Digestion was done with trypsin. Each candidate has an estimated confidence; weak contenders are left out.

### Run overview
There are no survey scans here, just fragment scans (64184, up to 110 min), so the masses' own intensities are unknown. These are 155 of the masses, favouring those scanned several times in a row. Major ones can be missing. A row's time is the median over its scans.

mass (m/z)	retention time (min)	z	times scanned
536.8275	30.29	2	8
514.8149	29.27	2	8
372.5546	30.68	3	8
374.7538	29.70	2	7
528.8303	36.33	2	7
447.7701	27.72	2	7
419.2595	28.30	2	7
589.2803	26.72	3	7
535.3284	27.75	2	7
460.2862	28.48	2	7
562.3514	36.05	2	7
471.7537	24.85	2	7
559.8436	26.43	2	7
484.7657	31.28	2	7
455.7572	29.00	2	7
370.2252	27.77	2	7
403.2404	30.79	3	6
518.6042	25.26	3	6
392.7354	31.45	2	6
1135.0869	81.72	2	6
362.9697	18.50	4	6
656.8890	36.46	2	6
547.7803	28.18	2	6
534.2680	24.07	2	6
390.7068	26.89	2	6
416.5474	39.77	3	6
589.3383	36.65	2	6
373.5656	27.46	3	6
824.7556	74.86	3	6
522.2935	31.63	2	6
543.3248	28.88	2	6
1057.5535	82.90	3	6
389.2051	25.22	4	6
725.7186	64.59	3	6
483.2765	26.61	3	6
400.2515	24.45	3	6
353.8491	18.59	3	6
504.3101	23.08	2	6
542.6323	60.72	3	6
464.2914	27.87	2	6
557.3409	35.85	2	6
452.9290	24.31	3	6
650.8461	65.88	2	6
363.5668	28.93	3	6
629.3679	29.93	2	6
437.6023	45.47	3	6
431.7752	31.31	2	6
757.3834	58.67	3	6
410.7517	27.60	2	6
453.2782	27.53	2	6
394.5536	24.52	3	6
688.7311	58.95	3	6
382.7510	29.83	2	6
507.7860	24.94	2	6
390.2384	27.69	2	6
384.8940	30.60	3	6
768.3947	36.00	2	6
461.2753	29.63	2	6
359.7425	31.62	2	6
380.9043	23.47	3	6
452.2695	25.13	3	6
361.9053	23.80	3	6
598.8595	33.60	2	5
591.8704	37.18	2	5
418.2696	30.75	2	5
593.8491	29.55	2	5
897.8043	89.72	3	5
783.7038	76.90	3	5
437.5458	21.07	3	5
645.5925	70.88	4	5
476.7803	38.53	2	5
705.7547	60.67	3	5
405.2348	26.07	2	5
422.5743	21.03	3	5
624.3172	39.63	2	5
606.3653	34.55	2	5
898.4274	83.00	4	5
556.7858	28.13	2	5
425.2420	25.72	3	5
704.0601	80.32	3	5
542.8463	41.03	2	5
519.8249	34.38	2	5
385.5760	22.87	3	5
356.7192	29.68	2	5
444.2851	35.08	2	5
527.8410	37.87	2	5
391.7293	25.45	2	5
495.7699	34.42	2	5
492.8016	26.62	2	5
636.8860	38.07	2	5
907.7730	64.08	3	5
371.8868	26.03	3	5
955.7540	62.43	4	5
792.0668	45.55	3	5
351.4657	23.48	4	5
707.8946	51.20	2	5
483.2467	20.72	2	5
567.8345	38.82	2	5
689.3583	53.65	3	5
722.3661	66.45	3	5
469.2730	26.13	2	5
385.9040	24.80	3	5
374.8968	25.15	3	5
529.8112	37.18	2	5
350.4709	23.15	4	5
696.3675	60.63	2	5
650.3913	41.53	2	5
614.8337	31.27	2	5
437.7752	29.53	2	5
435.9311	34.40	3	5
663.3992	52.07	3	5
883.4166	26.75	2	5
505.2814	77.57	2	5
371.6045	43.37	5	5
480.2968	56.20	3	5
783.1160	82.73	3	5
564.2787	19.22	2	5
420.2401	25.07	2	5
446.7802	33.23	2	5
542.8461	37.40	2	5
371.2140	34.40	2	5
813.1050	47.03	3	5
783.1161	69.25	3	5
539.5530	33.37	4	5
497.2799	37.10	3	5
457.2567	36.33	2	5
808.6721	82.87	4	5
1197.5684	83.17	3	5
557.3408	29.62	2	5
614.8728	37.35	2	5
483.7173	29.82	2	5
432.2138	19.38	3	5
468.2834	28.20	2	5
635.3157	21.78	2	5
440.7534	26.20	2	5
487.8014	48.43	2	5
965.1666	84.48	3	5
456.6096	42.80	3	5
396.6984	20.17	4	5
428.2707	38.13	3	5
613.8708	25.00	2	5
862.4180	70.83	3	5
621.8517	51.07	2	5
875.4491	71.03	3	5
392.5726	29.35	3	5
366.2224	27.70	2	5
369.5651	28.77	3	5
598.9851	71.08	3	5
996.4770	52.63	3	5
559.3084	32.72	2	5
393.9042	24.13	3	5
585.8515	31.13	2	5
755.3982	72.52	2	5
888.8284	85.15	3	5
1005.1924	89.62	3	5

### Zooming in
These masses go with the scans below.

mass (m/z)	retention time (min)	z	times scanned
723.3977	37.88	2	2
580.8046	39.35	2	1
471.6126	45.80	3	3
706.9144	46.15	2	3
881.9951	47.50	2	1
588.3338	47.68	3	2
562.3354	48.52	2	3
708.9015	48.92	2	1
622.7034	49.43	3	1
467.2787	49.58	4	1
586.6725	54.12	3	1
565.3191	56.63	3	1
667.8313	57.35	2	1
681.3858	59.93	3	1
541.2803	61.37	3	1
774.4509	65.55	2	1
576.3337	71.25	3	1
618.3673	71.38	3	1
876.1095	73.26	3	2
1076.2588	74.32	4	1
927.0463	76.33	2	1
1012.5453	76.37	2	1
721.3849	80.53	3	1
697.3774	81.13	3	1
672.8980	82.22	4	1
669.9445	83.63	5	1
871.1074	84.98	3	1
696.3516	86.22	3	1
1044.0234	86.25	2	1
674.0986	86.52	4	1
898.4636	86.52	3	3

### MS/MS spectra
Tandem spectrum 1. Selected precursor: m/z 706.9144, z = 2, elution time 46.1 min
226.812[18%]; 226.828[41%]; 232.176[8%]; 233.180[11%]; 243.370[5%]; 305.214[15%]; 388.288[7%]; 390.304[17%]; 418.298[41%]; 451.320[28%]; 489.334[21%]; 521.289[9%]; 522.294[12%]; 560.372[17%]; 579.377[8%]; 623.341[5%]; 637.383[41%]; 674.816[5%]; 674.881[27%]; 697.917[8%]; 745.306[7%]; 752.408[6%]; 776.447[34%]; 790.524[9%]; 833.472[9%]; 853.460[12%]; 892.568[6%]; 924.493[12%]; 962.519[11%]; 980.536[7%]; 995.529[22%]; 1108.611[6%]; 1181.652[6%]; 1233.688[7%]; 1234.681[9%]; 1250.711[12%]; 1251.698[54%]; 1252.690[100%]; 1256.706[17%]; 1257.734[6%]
ID: (tmtpro)-IAATDGEK(tmtpro) (very strong, 99%)
Ions assigned:
tag ion 305.214
a1 390.304
b1 418.298
y1 451.320
b2 489.334
b3 560.372
y3 637.383
parent-H2O 2+ 697.917
y4 752.408
b5 776.447
b6 833.472
y5 853.460
y6 924.493
b7 962.519
y7 995.529

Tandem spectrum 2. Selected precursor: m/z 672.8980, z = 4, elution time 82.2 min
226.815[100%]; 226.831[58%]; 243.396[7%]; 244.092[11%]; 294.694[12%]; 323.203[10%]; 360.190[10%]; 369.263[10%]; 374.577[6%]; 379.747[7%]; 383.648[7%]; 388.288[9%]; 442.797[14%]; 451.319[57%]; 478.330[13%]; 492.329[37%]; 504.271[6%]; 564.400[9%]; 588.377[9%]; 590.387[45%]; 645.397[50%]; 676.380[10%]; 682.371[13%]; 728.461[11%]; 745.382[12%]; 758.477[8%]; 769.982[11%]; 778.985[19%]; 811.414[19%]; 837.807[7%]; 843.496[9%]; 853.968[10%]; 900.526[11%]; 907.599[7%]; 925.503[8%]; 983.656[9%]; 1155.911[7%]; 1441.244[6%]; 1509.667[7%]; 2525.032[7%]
ID: (tmtpro)-K(tmtpro)FVPVYITENMIGHK(tmtpro) (very strong, 99%)
Ions assigned:
int. EN 244.092
y2 2+ 294.694
y3 2+ 323.203
int. PVY 360.190
b1 2+ 369.263
y4 2+ 379.747
b2 2+ 442.797
y1 451.319
b3 2+ 492.329
y2 588.377
b5 2+ 590.387
y3 645.397
b7 2+ 728.461
y4 758.477
b8-H2O 2+ 769.982
b8 2+ 778.985
b9 2+ 843.496
b10 2+ 900.526
b3 983.656

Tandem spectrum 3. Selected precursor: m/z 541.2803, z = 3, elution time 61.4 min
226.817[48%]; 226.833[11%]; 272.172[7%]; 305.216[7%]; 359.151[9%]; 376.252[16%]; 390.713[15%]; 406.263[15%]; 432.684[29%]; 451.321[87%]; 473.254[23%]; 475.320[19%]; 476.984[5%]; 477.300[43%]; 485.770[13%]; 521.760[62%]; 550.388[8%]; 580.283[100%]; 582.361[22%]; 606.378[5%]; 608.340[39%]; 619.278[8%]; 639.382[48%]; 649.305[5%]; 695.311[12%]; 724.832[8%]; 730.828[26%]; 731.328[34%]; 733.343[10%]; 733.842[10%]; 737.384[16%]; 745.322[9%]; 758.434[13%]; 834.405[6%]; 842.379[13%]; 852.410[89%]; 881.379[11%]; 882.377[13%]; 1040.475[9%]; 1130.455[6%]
ID: (tmtpro)-TAMEDMGMK(tmtpro) (very strong, 99%)
Ions assigned:
tag ion 305.216
b1 406.263
y1 451.321
b2 477.300
y2 582.361
b3 608.340
y3 639.382
b4 737.384
b5-H2O 834.405
b5 852.410
b7 1040.475

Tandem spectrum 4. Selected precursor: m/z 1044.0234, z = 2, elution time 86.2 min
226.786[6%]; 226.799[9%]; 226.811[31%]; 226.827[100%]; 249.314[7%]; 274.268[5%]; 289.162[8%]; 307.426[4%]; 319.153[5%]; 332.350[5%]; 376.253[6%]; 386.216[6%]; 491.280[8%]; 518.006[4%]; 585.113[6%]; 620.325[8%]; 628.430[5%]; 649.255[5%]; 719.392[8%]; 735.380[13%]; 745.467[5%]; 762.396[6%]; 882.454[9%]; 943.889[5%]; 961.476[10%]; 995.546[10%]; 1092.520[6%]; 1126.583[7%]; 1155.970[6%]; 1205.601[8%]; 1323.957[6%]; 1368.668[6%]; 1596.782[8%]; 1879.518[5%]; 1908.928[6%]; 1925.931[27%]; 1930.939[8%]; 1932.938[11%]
ID: (tmtpro)-ADEVYLMPEGLFENR (very strong, 99%)
Ions assigned:
y2 289.162
b1 376.253
b2 491.280
b3 620.325
b4 719.392
y6 735.380
b5 882.454
y8 961.476
b6 995.546
y9 1092.520
b7 1126.583
y10 1205.601
y11 1368.668
y13 1596.782

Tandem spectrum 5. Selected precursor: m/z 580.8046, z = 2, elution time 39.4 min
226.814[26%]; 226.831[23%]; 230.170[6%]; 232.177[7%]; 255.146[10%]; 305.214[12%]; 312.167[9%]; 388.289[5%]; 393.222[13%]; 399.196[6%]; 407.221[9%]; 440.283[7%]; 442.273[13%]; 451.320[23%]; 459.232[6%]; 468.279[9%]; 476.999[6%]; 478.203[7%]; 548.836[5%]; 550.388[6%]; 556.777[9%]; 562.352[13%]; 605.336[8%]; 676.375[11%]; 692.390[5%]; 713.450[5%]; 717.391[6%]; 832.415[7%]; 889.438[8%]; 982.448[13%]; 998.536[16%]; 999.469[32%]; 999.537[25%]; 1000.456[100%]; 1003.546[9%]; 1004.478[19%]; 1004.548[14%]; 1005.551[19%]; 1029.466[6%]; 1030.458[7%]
ID: (tmtpro)-YNYSGPR (strong, 85%)
Ions assigned:
y2-NH3 255.146
tag ion 305.214
y3-NH3 312.167
y4-NH3 399.196
a1 440.283
b1 468.279
a3 717.391
b4 832.415
b5 889.438

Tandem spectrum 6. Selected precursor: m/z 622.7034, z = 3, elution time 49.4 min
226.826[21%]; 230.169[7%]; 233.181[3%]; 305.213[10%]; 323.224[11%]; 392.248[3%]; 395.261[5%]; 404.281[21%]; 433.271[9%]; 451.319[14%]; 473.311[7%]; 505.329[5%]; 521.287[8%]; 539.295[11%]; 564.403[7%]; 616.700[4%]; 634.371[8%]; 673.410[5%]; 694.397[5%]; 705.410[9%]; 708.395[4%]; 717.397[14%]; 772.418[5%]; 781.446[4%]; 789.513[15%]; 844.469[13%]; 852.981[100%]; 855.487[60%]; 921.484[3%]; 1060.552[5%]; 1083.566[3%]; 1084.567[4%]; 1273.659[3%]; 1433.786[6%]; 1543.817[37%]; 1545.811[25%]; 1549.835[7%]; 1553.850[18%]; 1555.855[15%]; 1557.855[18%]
ID: (tmtpro)-SELASERPQIK(tmtpro) (very strong, 99%)
Ions assigned:
tag ion 305.213
b1 392.248
y4 2+ 395.261
y1 451.319
y5 2+ 473.311
b2 521.287
b7 2+ 539.295
y2 564.403
parent-H2O 3+ 616.700
b3 634.371
y9 2+ 673.410
b4 705.410
b10 2+ 708.395
y4 789.513
b6 921.484
b7-NH3 1060.552

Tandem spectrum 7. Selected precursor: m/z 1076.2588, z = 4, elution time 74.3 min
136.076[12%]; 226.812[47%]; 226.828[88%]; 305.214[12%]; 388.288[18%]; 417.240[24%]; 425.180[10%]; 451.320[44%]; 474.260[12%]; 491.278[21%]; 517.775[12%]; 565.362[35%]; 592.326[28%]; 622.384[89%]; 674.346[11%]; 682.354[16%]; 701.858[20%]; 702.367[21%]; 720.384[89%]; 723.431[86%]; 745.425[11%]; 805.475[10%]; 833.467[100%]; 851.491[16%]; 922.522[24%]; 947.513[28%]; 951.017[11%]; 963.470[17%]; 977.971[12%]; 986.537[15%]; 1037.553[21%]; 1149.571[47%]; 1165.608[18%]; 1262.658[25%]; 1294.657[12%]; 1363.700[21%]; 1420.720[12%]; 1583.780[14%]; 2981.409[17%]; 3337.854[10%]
ID: (tmtpro)-GETQINSDLTGYGQWEYNFQGNNSEGADAQTGNK(tmtpro) (very strong, 99%)
Ions assigned:
imm. Y 136.076
tag ion 305.214
y5-H2O 2+ 417.240
int. YNF 425.180
y1 451.320
b2 491.278
y2 565.362
b3 592.326
y3 622.384
b4-H2O 702.367
b4 720.384
y4 723.431
a5 805.475
b5 833.467
y5 851.491
y6 922.522
b6 947.513
y7 1037.553
b8 1149.571
y9 1165.608
b9 1262.658
y10 1294.657
b10 1363.700
b11 1420.720
b12 1583.780

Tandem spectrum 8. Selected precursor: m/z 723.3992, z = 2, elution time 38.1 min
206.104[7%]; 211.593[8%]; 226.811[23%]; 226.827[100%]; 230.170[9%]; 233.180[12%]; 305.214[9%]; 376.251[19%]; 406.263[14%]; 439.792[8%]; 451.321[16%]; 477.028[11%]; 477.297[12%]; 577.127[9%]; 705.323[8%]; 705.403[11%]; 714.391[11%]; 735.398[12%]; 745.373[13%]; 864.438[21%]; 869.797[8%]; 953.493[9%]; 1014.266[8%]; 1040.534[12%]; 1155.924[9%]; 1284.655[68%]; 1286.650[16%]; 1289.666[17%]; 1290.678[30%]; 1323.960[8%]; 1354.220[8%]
ID: (tmtpro)-TSNGAEMK(tmtpro) (very strong, 98%)
Ions assigned:
tag ion 305.214
b1 406.263
y1 451.321
parent-H2O 2+ 714.391
b5 735.398
b6 864.438
y6 953.493
y7 1040.534

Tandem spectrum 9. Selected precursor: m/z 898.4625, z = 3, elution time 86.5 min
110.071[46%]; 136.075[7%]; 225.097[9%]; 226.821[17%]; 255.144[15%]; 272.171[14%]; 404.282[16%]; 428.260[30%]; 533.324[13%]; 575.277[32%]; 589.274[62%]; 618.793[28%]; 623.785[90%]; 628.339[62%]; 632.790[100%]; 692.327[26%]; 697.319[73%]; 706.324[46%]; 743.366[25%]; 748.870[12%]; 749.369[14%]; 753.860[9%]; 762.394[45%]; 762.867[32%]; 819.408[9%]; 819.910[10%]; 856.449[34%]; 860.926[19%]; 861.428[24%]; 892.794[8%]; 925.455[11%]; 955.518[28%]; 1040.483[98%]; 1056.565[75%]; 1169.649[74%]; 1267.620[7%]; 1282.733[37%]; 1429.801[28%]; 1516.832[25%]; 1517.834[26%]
ID: (tmtpro)-VEGGDYDHSFIITVLDAEGVPR (very strong, 99%)
Ions assigned:
imm. H 110.071
imm. Y 136.075
int. HS 225.097
y2-NH3 255.144
y2 272.171
b1 404.282
y4 428.260
b2 533.324
b8 2+ 589.274
b9-H2O 2+ 623.785
y6 628.339
b9 2+ 632.790
b10-H2O 2+ 697.319
b10 2+ 706.324
y7 743.366
b11-H2O 2+ 753.860
b5 762.394
b11 2+ 762.867
b12 2+ 819.408
b12 2+ M+1 819.910
y8 856.449
b13-H2O 2+ 860.926
b13-H2O 2+ M+1 861.428
b6 925.455
y9 955.518
b7 1040.483
y10 1056.565
y11 1169.649
y12 1282.733
y13 1429.801
y14 1516.832
y14 M+1 1517.834

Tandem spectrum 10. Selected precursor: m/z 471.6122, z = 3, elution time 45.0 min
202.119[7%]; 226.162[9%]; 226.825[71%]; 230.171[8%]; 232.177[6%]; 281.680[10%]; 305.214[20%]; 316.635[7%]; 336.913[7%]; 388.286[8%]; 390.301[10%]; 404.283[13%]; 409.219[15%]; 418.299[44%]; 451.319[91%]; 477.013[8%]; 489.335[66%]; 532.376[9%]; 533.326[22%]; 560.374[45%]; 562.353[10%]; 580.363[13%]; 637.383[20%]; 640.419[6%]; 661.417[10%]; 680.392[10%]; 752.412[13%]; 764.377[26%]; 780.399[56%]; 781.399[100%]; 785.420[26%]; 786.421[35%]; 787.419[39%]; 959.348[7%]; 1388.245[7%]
The same neutral mass as scan 1, at another charge. Shared peaks include that scan's b1, b2, b3, y1, y3 and y4.
ID: (tmtpro)-IAATDGEK(tmtpro) (very strong, 99%)
Ions assigned:
y1 2+ 226.162
y2-H2O 2+ 281.680
tag ion 305.214
a1 390.301
b1 418.299
y1 451.319
b2 489.335
a3 532.376
b3 560.374
y2-H2O 562.353
y2 580.363
y3 637.383
b4 661.417
y4 752.412

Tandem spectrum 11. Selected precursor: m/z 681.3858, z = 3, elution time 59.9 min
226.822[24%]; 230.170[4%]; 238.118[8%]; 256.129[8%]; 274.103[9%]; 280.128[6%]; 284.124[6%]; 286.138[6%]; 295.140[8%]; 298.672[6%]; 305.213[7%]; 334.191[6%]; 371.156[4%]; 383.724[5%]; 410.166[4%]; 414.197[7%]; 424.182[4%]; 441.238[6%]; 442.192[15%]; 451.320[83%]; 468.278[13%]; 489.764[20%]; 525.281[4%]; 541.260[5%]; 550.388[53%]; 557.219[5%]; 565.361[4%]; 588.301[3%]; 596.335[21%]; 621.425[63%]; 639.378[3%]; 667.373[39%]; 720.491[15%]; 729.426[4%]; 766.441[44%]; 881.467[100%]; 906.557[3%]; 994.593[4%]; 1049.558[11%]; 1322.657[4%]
ID: (tmtpro)-YQAVDPASGEVAVK(tmtpro) (very strong, 99%)
Ions assigned:
int. PAS-H2O 238.118
int. PAS 256.129
int. SGE 274.103
int. DPA 284.124
int. AVD 286.138
tag ion 305.213
int. DPAS 371.156
int. QAVD 414.197
int. PASGE 442.192
y1 451.320
b1 468.278
int. PASGEV 541.260
y2 550.388
b2 596.335
y3 621.425
a3 639.378
b3 667.373
y4 720.491
b4 766.441
b5 881.467
y6 906.557
b7 1049.558
b10 1322.657

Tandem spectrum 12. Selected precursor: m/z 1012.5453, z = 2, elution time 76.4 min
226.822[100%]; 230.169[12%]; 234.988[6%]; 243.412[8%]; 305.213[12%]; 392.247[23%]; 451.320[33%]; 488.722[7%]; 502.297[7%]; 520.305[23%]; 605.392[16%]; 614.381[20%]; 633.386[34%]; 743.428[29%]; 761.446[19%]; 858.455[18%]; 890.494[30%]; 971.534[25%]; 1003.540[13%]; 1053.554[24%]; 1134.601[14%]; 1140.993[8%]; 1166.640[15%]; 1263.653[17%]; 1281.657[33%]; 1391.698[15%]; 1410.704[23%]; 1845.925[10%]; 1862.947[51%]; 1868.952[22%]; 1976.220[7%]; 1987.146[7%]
ID: (tmtpro)-SQIQEYLDEYK(tmtpro) (very strong, 99%)
Ions assigned:
tag ion 305.213
b1 392.247
y1 451.320
b2-H2O 502.297
b2 520.305
a3 605.392
y2 614.381
b3 633.386
y3 743.428
b4 761.446
y4 858.455
b5 890.494
y5 971.534
parent-H2O 2+ 1003.540
b6 1053.554
y6 1134.601
b7 1166.640
y7 1263.653
b8 1281.657
y8 1391.698
b9 1410.704

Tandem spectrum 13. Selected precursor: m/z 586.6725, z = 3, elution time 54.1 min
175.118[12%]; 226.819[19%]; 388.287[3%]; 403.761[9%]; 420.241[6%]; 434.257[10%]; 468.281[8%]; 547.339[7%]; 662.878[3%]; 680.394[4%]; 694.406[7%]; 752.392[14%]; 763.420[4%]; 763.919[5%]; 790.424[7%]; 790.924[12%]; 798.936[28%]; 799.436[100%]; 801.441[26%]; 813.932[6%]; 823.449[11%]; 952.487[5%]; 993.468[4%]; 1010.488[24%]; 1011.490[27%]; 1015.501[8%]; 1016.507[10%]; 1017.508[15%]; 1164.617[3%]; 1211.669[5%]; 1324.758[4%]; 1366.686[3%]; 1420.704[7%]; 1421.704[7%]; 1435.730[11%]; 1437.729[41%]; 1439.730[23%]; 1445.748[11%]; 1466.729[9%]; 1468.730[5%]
ID: (tmtpro)-ELFEEQAK(tmtpro)R (very strong, 99%)
Ions assigned:
y1 175.118
y4 2+ 403.761
b1 434.257
y5 2+ 468.281
b2 547.339
y8 2+ 662.878
b3 694.406
b4 823.449
b5 952.487
y7 1211.669
y8 1324.758

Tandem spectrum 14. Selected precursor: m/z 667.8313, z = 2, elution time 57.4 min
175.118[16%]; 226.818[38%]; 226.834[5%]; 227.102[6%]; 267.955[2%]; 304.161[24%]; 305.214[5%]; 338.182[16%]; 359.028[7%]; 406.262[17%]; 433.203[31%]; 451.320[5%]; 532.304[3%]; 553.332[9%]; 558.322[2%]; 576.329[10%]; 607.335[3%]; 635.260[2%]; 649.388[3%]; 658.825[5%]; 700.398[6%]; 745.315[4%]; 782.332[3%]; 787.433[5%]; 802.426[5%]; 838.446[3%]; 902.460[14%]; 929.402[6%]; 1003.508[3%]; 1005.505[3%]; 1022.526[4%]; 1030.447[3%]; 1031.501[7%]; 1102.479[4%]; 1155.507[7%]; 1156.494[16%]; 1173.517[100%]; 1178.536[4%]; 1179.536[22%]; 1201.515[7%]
ID: (tmtpro)-TFFSDEER (very strong, 99%)
Ions assigned:
y1 175.118
y2 304.161
tag ion 305.214
b1 406.262
y3 433.203
b2 553.332
y5 635.260
parent-H2O 2+ 658.825
b3 700.398
y6 782.332
b4 787.433
b5 902.460
y7 929.402
a6 1003.508
b6 1031.501

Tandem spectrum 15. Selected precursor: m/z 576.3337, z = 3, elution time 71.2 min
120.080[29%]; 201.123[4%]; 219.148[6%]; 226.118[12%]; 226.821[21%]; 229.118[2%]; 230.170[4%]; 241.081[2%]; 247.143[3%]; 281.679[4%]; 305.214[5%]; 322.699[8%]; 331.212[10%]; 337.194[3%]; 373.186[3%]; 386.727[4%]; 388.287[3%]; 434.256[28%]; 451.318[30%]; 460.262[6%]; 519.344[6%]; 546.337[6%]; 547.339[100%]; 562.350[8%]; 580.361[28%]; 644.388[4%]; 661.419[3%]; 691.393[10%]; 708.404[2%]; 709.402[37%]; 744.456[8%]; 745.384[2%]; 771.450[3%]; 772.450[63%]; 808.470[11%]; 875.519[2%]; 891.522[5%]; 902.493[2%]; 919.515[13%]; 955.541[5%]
ID: (tmtpro)-ELPQFVEEK(tmtpro) (very strong, 99%)
Ions assigned:
imm. F 120.080
int. VE-CO 201.123
int. FV-CO 219.148
int. PQ 226.118
int. VE 229.118
int. FV 247.143
y2-H2O 2+ 281.679
tag ion 305.214
int. PQF 373.186
b1 434.256
y1 451.318
a2 519.344
b2 547.339
y2-H2O 562.350
y2 580.361
b3 644.388
y3-H2O 691.393
y3 709.402
a4 744.456
b4 772.450
y4 808.470
a5 891.522
b5-NH3 902.493
b5 919.515
y5 955.541

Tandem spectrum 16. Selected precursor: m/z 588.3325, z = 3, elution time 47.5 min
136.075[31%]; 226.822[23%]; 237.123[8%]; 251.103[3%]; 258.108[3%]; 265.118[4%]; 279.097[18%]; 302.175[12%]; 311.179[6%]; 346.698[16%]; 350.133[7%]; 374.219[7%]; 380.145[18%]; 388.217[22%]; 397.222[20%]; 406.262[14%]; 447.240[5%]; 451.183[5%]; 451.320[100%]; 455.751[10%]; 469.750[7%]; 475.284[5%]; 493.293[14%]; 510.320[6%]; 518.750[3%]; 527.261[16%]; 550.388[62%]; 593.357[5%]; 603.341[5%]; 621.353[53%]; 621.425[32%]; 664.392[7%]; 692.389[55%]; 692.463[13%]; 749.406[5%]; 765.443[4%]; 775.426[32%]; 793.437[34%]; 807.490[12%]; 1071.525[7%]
ID: (tmtpro)-TSQATYDAAVK(tmtpro) (very strong, 99%)
Ions assigned:
imm. Y 136.075
int. TY-CO 237.123
int. YD-CO 251.103
int. DAA 258.108
int. TY 265.118
int. YD 279.097
int. YDA 350.133
int. TYD 380.145
b1 406.262
int. ATYD 451.183
y1 451.320
b2-H2O 475.284
b2 493.293
y2 550.388
a3 593.357
b3-H2O 603.341
b3 621.353
y3 621.425
a4 664.392
b4 692.389
y4 692.463
a5 765.443
b5-H2O 775.426
b5 793.437
y5 807.490
b7 1071.525

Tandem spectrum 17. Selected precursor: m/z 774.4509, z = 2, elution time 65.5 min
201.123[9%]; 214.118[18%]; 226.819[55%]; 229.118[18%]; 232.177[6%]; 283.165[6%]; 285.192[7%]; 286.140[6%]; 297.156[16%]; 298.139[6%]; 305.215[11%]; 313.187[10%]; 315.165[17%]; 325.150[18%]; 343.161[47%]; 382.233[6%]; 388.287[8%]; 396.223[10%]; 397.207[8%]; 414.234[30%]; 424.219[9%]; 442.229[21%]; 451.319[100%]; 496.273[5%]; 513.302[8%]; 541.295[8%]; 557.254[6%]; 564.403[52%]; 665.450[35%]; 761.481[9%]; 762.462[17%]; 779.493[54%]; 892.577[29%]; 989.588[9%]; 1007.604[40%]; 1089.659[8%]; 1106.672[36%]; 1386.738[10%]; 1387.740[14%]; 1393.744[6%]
ID: VEGGVVDLNTLK(tmtpro) (very strong, 99%)
Ions assigned:
a2 201.123
int. GGV 214.118
b2 229.118
b3 286.140
tag ion 305.215
int. GGVV 313.187
a4 315.165
b4-H2O 325.150
b4 343.161
a5 414.234
b5-H2O 424.219
b5 442.229
y1 451.319
a6 513.302
b6 541.295
y2 564.403
y3 665.450
y4-H2O 761.481
y4-NH3 762.462
y4 779.493
y5 892.577
y6-H2O 989.588
y6 1007.604
y7 1106.672

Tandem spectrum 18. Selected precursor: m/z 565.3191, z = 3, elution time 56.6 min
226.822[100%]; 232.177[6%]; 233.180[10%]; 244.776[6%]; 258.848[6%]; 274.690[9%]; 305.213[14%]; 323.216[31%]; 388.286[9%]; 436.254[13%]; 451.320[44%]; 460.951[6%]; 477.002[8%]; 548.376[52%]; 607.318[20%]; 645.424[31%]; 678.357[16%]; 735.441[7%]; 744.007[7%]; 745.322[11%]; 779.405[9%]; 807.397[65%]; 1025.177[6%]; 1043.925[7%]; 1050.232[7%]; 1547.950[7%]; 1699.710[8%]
ID: (tmtpro)-MGNAEIEPPK(tmtpro) (very strong, 99%)
Ions assigned:
y2 2+ 274.690
tag ion 305.213
y3 2+ 323.216
b1 436.254
y1 451.320
y2 548.376
b3 607.318
y3 645.424
b4 678.357
a5 779.405
b5 807.397

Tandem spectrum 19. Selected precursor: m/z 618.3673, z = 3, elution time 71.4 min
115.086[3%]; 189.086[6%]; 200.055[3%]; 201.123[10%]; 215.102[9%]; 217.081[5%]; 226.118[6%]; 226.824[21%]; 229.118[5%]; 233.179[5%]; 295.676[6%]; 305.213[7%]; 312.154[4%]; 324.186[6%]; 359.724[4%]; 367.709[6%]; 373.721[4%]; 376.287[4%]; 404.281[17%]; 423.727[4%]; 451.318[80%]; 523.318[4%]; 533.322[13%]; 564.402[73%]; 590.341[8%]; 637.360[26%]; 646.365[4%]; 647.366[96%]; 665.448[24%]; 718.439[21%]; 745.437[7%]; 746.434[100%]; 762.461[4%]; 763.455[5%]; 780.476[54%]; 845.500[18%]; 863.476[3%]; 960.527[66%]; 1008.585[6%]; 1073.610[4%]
Compared with scan 17, the neutral mass is about 305.19 Da heavier. The peaks in common include scan 17's y1, y2 and y3.
ID: (tmtpro)-VEGGVVDLN(deam)TLK(tmtpro) (very strong, 99%)
Ions assigned:
int. N(deam)T-CO 189.086
int. DL-CO 201.123
int. VD 215.102
int. N(deam)T 217.081
int. DL 229.118
tag ion 305.213
a1 376.287
b1 404.281
y1 451.318
b2 533.322
y2 564.402
b3 590.341
b4 647.366
y3 665.448
a5 718.439
b5 746.434
y4-H2O 762.461
y4-NH3 763.455
y4 780.476
b6 845.500
b7 960.527
y6 1008.585
b8 1073.610

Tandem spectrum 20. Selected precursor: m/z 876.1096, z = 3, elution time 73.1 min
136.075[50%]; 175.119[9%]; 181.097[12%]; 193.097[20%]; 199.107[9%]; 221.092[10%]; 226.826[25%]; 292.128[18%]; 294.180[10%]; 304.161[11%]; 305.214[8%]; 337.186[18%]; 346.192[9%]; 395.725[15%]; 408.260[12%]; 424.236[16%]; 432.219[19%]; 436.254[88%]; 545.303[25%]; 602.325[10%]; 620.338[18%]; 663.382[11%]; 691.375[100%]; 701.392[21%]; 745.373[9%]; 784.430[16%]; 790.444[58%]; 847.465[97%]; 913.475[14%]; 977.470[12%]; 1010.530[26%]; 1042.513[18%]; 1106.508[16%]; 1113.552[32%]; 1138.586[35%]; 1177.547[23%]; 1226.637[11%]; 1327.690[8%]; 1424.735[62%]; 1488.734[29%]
ID: (tmtpro)-MPSAVGYQPTLAEEM(ox)GVLQER (very strong, 99%)
Ions assigned:
imm. Y 136.075
y1 175.119
int. PT-H2O 181.097
int. GY-CO 193.097
int. PT 199.107
int. GY 221.092
int. YQ 292.128
y2 304.161
tag ion 305.214
a1 408.260
y3 432.219
b1 436.254
y4 545.303
b3-H2O 602.325
b3 620.338
a4 663.382
b4 691.375
y6 701.392
y7-CH4SO 784.430
b5 790.444
b6 847.465
y8-CH4SO 913.475
y8 977.470
b7 1010.530
y9-CH4SO 1042.513
y9 1106.508
y10-CH4SO 1113.552
b8 1138.586
y10 1177.547
y11-CH4SO 1226.637
y12-CH4SO 1327.690
y13-CH4SO 1424.735
y13 1488.734

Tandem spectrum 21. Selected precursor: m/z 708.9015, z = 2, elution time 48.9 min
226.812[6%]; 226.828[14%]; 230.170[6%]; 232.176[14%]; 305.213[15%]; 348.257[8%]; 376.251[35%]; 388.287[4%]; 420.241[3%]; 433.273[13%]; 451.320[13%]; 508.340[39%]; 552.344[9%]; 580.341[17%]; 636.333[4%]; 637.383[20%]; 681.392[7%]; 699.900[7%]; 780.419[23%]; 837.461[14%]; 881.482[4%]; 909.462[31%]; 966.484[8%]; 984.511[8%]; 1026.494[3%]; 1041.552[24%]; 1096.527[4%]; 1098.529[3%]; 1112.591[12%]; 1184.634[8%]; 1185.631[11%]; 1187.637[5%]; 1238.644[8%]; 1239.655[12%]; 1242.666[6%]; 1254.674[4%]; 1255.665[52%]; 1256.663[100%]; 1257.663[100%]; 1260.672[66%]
ID: (tmtpro)-AGFEAEGK(tmtpro) (very strong, 99%)
Ions assigned:
tag ion 305.213
a1 348.257
b1 376.251
b2 433.273
y1 451.320
y2 508.340
a3 552.344
b3 580.341
y3 637.383
parent-H2O 2+ 699.900
b5 780.419
y5 837.461
b6 909.462
b7 966.484
y7 1041.552

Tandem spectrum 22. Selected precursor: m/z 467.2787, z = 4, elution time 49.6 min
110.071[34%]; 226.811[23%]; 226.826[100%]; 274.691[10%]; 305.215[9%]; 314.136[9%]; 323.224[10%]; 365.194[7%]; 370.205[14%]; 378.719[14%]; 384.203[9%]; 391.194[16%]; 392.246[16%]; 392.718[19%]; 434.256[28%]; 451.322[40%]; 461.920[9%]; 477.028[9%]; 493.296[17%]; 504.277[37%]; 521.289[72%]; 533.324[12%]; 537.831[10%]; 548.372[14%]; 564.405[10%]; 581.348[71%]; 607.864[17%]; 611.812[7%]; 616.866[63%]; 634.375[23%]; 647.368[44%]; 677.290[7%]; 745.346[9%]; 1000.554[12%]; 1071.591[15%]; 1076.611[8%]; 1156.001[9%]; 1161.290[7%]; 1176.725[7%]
The same neutral mass as scan 6, at another charge and at about the same time. Recurring here: that scan's b1, b2, b3, y1 and y2.
ID: (tmtpro)-SELASERPQIK(tmtpro) (very strong, 99%)
Ions assigned:
tag ion 305.215
b1 392.246
y1 451.322
a2 493.296
b2 521.289
y6 2+ 537.831
y2 564.405
y7 2+ 581.348
y8-H2O 2+ 607.864
y8 2+ 616.866
b3 634.375

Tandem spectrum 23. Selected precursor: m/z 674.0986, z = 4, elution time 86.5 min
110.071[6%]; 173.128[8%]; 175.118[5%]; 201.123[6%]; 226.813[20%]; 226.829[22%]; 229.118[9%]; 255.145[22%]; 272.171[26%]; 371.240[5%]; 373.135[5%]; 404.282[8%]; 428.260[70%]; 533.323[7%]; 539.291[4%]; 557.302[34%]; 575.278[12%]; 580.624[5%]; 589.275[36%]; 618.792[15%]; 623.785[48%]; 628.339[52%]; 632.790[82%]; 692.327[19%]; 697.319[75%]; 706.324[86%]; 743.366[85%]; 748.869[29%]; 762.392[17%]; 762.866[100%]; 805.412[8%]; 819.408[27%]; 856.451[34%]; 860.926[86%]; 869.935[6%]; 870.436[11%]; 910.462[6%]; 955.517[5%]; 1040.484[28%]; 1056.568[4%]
The same neutral mass as scan 9, at another charge and at about the same time. Shared peaks include scan 9's b12 2+, y2, y4, y6, y7, y8, y9 and y10.
ID: (tmtpro)-VEGGDYDHSFIITVLDAEGVPR (very strong, 99%)
Ions assigned:
imm. H 110.071
int. TV-CO 173.128
y1 175.118
int. TV 201.123
int. LD 229.118
y2-NH3 255.145
y2 272.171
y3 371.240
int. DAEG 373.135
b1 404.282
y4 428.260
b2 533.323
y5-H2O 539.291
y5 557.302
b8 2+ 589.275
b9-H2O 2+ 623.785
y6 628.339
b9 2+ 632.790
b10-H2O 2+ 697.319
b10 2+ 706.324
y7 743.366
b5 762.392
b11 2+ 762.866
b12 2+ 819.408
y8 856.451
b13-H2O 2+ 860.926
b13 2+ 869.935
b13 2+ M+1 870.436
b14-H2O 2+ 910.462
y9 955.517
b7 1040.484
y10 1056.568

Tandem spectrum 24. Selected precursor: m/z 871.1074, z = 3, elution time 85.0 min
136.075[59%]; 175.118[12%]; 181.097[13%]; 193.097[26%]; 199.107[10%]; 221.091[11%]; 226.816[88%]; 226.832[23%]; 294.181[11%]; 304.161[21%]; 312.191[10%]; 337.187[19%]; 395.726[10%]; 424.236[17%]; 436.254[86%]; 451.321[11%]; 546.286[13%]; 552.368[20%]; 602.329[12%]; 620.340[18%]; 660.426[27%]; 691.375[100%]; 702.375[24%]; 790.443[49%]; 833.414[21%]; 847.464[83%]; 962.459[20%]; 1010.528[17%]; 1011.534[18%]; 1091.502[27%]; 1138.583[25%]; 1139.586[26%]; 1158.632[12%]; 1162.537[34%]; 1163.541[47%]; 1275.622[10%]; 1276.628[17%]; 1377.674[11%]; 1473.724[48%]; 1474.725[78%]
Compared with scan 20, this peptide measures about 15.01 Da lighter. Shared peaks include that scan's b3, b4, b5, b6, b7, b8, y1 and y2. Shifted by that mass: scan 20's y8 to 962.459, y9 to 1091.502, y10 to 1162.537, y13 to 1473.724.
ID: (tmtpro)-MPSAVGYQPTLAEEMGVLQ(deam)ER (very strong, 98%)
Ions assigned:
imm. Y 136.075
y1 175.118
int. PT-H2O 181.097
int. GY-CO 193.097
int. PT 199.107
int. GY 221.091
int. PTL-H2O 294.181
y2 304.161
int. PTL 312.191
b1 436.254
y4 546.286
b3-H2O 602.329
b3 620.340
b4 691.375
y6 702.375
b5 790.443
y7 833.414
b6 847.464
y8 962.459
b7 1010.528
b7 M+1 1011.534
y9 1091.502
b8 1138.583
b8 M+1 1139.586
y10 1162.537
y10 M+1 1163.541
y11 1275.622
y13 1473.724
y13 M+1 1474.725

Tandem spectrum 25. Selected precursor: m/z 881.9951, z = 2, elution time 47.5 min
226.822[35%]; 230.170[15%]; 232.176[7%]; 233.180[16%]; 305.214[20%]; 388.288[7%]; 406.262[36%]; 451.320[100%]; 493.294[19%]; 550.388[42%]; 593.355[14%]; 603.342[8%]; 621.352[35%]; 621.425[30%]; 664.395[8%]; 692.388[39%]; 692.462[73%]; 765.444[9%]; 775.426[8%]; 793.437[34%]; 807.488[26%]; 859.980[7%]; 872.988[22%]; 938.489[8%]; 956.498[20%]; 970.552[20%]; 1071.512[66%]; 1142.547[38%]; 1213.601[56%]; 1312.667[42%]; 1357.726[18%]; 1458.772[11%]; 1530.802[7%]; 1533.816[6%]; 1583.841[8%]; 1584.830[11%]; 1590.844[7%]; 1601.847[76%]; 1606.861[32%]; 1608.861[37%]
Same neutral mass as scan 16, at another charge and at about the same time. Shared peaks include scan 16's b3, b4, b5, y1, y2, y3, y4 and y5.
ID: (tmtpro)-TSQATYDAAVK(tmtpro) (very strong, 99%)
Ions assigned:
tag ion 305.214
b1 406.262
y1 451.320
b2 493.294
y2 550.388
a3 593.355
b3-H2O 603.342
b3 621.352
y3 621.425
a4 664.395
b4 692.388
y4 692.462
a5 765.444
b5-H2O 775.426
b5 793.437
y5 807.488
parent-H2O 2+ 872.988
b6-H2O 938.489
b6 956.498
y6 970.552
b9 1213.601
b10 1312.667
y10 1357.726

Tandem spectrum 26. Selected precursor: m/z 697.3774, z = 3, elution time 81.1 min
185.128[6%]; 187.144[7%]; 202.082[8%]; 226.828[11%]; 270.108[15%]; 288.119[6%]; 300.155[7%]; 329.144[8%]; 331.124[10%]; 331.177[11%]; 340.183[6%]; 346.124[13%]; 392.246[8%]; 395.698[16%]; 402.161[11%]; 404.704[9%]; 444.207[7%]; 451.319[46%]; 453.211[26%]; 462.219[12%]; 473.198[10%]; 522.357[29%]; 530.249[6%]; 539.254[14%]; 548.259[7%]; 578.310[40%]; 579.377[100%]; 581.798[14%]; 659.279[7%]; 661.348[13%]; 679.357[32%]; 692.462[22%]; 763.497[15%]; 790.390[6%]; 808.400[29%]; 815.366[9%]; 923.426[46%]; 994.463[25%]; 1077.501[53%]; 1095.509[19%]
ID: NSEAAWGVAQEAIAIGAK(tmtpro) (very strong, 99%)
Ions assigned:
b2 202.082
int. SEA-H2O 270.108
int. SEA 288.119
int. AQE 329.144
b3 331.124
b4 402.161
y1 451.319
b5 473.198
y2 522.357
y3 579.377
b6 659.279
y4 692.462
y5 763.497
b8 815.366

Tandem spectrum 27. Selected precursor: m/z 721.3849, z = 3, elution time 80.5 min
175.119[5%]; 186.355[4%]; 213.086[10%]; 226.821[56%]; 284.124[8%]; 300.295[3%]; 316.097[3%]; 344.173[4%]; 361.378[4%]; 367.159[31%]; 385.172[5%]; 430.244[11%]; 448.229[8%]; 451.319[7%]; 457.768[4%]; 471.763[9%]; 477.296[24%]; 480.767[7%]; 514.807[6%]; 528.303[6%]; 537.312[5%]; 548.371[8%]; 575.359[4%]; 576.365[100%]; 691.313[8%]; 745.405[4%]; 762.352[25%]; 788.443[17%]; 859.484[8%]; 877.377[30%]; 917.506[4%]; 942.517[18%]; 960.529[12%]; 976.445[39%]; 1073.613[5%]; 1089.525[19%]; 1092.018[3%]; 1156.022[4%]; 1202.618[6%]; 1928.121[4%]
ID: (tmtpro)-TAVPDATLIVDANESWR (very strong, 99%)
Ions assigned:
y1 175.119
int. PD 213.086
int. PDA 284.124
y2-NH3 344.173
int. PDAT 385.172
y3 448.229
b2 477.296
a3 548.371
b3 576.365
y5 691.313
y6 762.352
b5 788.443
b6 859.484
y7 877.377
b7-H2O 942.517
b7 960.529
y8 976.445
b8 1073.613
y9 1089.525
y10 1202.618

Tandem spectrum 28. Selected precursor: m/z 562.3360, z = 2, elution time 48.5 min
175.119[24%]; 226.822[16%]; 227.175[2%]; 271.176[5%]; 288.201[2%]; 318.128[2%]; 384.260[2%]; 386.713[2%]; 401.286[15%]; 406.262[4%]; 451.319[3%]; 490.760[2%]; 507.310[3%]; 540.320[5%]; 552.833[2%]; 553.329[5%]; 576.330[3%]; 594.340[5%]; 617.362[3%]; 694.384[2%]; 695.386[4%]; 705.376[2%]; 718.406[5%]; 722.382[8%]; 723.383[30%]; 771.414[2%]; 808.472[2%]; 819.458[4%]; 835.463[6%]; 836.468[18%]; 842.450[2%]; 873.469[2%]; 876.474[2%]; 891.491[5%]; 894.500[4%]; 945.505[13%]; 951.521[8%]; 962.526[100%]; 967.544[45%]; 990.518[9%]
ID: (tmtpro)-TTSELLR (very strong, 99%)
Ions assigned:
y1 175.119
y2-NH3 271.176
y2 288.201
int. TSE 318.128
y3-NH3 384.260
y3 401.286
b1 406.262
b2 507.310
parent-H2O 2+ 553.329
b3-H2O 576.330
b3 594.340
y5 617.362
a4 695.386
b4-H2O 705.376
y6 718.406
b4 723.383
a5 808.472
b5 836.468

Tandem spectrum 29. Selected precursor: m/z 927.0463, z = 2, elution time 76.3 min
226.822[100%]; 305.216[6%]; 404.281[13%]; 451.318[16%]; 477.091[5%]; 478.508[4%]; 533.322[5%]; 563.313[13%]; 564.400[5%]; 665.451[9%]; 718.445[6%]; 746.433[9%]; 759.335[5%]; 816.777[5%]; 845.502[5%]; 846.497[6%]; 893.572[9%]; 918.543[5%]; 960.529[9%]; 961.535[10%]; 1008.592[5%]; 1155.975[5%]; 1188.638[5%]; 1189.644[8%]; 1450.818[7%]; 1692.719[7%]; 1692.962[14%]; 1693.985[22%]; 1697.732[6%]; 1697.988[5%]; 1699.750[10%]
Same neutral mass as scan 19, in a different charge state, but 5 min later. The peaks in common include that scan's b2, b5, b6, b7, y1, y2, y3 and y6.
ID: (tmtpro)-VEGGVVDLN(deam)TLK(tmtpro) (very strong, 98%)
Ions assigned:
tag ion 305.216
b1 404.281
y1 451.318
b2 533.322
y2 564.400
y3 665.451
b5 746.433
b6 845.502
b6 M+1 846.497
b7 960.529
b7 M+1 961.535
y6 1008.592
b9 1188.638
b9 M+1 1189.644

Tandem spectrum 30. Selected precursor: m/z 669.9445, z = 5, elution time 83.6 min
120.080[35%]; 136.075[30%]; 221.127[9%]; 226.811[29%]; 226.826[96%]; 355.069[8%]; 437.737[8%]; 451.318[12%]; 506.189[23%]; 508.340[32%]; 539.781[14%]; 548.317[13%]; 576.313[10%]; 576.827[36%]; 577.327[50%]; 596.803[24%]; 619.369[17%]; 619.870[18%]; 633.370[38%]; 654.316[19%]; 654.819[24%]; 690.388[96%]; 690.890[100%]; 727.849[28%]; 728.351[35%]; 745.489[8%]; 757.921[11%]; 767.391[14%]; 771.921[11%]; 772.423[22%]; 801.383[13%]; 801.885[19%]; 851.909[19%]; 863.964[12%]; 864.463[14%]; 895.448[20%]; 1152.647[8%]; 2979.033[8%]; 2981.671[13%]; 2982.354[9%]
ID: (tmtpro)-FRPYVGAGINYTTFFDNGFNDHGK(tmtpro) (very strong, 99%)
Ions assigned:
imm. F 120.080
imm. Y 136.075
y5 2+ 437.737
y1 451.318
y2 508.340
y7 2+ 539.781
b7 2+ 548.317
b8 2+ 576.827
b8 2+ M+1 577.327
y8 2+ 596.803
b9 2+ 633.370
y9 2+ 654.316
y9 2+ M+1 654.819
b10 2+ 690.388
b10 2+ M+1 690.890
y10 2+ 727.849
y10 2+ M+1 728.351
b11 2+ 771.921
y11 2+ 801.383
y11 2+ M+1 801.885
y12 2+ 851.909
b13-H2O 2+ 863.964
b13-NH3 2+ 864.463
b8 1152.647

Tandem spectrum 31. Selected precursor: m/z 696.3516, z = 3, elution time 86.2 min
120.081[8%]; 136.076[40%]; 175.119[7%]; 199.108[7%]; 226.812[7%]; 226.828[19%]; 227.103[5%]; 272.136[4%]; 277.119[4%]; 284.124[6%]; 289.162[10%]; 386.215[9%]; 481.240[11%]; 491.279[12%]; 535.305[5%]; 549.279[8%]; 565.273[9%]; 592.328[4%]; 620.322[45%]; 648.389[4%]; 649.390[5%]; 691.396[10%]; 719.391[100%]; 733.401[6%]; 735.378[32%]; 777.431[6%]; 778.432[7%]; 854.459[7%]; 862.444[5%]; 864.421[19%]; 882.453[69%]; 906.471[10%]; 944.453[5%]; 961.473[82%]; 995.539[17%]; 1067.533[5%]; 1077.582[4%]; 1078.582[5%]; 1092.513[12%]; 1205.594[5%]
Same neutral mass as scan 4, at another charge and at about the same time. Shared peaks include scan 4's b4, b5, b6, y2, y6, y8, y9 and y10.
ID: (tmtpro)-ADEVYLMPEGLFENR (very strong, 99%)
Ions assigned:
imm. F 120.081
imm. Y 136.076
y1 175.119
int. PE-CO 199.108
int. PE 227.103
y2-NH3 272.136
int. FE 277.119
int. PEG 284.124
y2 289.162
y8 2+ 481.240
b2 491.279
y4 565.273
a3 592.328
b3 620.322
a4 691.396
b4 719.391
y6 735.378
a5 854.459
y7 864.421
b5 882.453
y8-NH3 944.453
y8 961.473
b6 995.539
y9 1092.513
y10 1205.594
Further peaks fit a co-eluting peptide: (tmtpro)-TELEELGFEALYPNR, 3+, precursor 695.70. Ions: y3 386.215, b2 535.305, y4 549.279, b3 648.389, y6 733.401, b4 777.431, y7 862.444, b5 906.471

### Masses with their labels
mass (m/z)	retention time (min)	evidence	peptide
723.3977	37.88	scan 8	(tmtpro)-TSNGAEMK(tmtpro)
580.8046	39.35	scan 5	(tmtpro)-YNYSGPR
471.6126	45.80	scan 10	(tmtpro)-IAATDGEK(tmtpro)
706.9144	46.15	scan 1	(tmtpro)-IAATDGEK(tmtpro)
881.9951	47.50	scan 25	(tmtpro)-TSQATYDAAVK(tmtpro)
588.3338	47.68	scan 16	(tmtpro)-TSQATYDAAVK(tmtpro)
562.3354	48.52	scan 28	(tmtpro)-TTSELLR
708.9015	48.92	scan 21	(tmtpro)-AGFEAEGK(tmtpro)
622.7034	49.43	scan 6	(tmtpro)-SELASERPQIK(tmtpro)
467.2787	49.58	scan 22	(tmtpro)-SELASERPQIK(tmtpro)
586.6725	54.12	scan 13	(tmtpro)-ELFEEQAK(tmtpro)R
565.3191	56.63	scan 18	(tmtpro)-MGNAEIEPPK(tmtpro)
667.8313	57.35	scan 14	(tmtpro)-TFFSDEER
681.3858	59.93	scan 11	(tmtpro)-YQAVDPASGEVAVK(tmtpro)
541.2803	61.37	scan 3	(tmtpro)-TAMEDMGMK(tmtpro)
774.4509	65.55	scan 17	VEGGVVDLNTLK(tmtpro)
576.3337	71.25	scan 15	(tmtpro)-ELPQFVEEK(tmtpro)
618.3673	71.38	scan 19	(tmtpro)-VEGGVVDLN(deam)TLK(tmtpro)
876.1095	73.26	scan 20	(tmtpro)-MPSAVGYQPTLAEEM(ox)GVLQER
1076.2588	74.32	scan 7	(tmtpro)-GETQINSDLTGYGQWEYNFQGNNSEGADAQTGNK(tmtpro)
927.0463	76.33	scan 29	(tmtpro)-VEGGVVDLN(deam)TLK(tmtpro)
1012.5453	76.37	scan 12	(tmtpro)-SQIQEYLDEYK(tmtpro)
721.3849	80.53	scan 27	(tmtpro)-TAVPDATLIVDANESWR
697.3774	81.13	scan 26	NSEAAWGVAQEAIAIGAK(tmtpro)
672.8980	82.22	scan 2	(tmtpro)-K(tmtpro)FVPVYITENMIGHK(tmtpro)
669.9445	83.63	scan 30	(tmtpro)-FRPYVGAGINYTTFFDNGFNDHGK(tmtpro)
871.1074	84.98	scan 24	(tmtpro)-MPSAVGYQPTLAEEMGVLQ(deam)ER
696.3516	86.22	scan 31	(tmtpro)-ADEVYLMPEGLFENR
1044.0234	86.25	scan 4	(tmtpro)-ADEVYLMPEGLFENR
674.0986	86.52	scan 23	(tmtpro)-VEGGDYDHSFIITVLDAEGVPR
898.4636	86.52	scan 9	(tmtpro)-VEGGDYDHSFIITVLDAEGVPR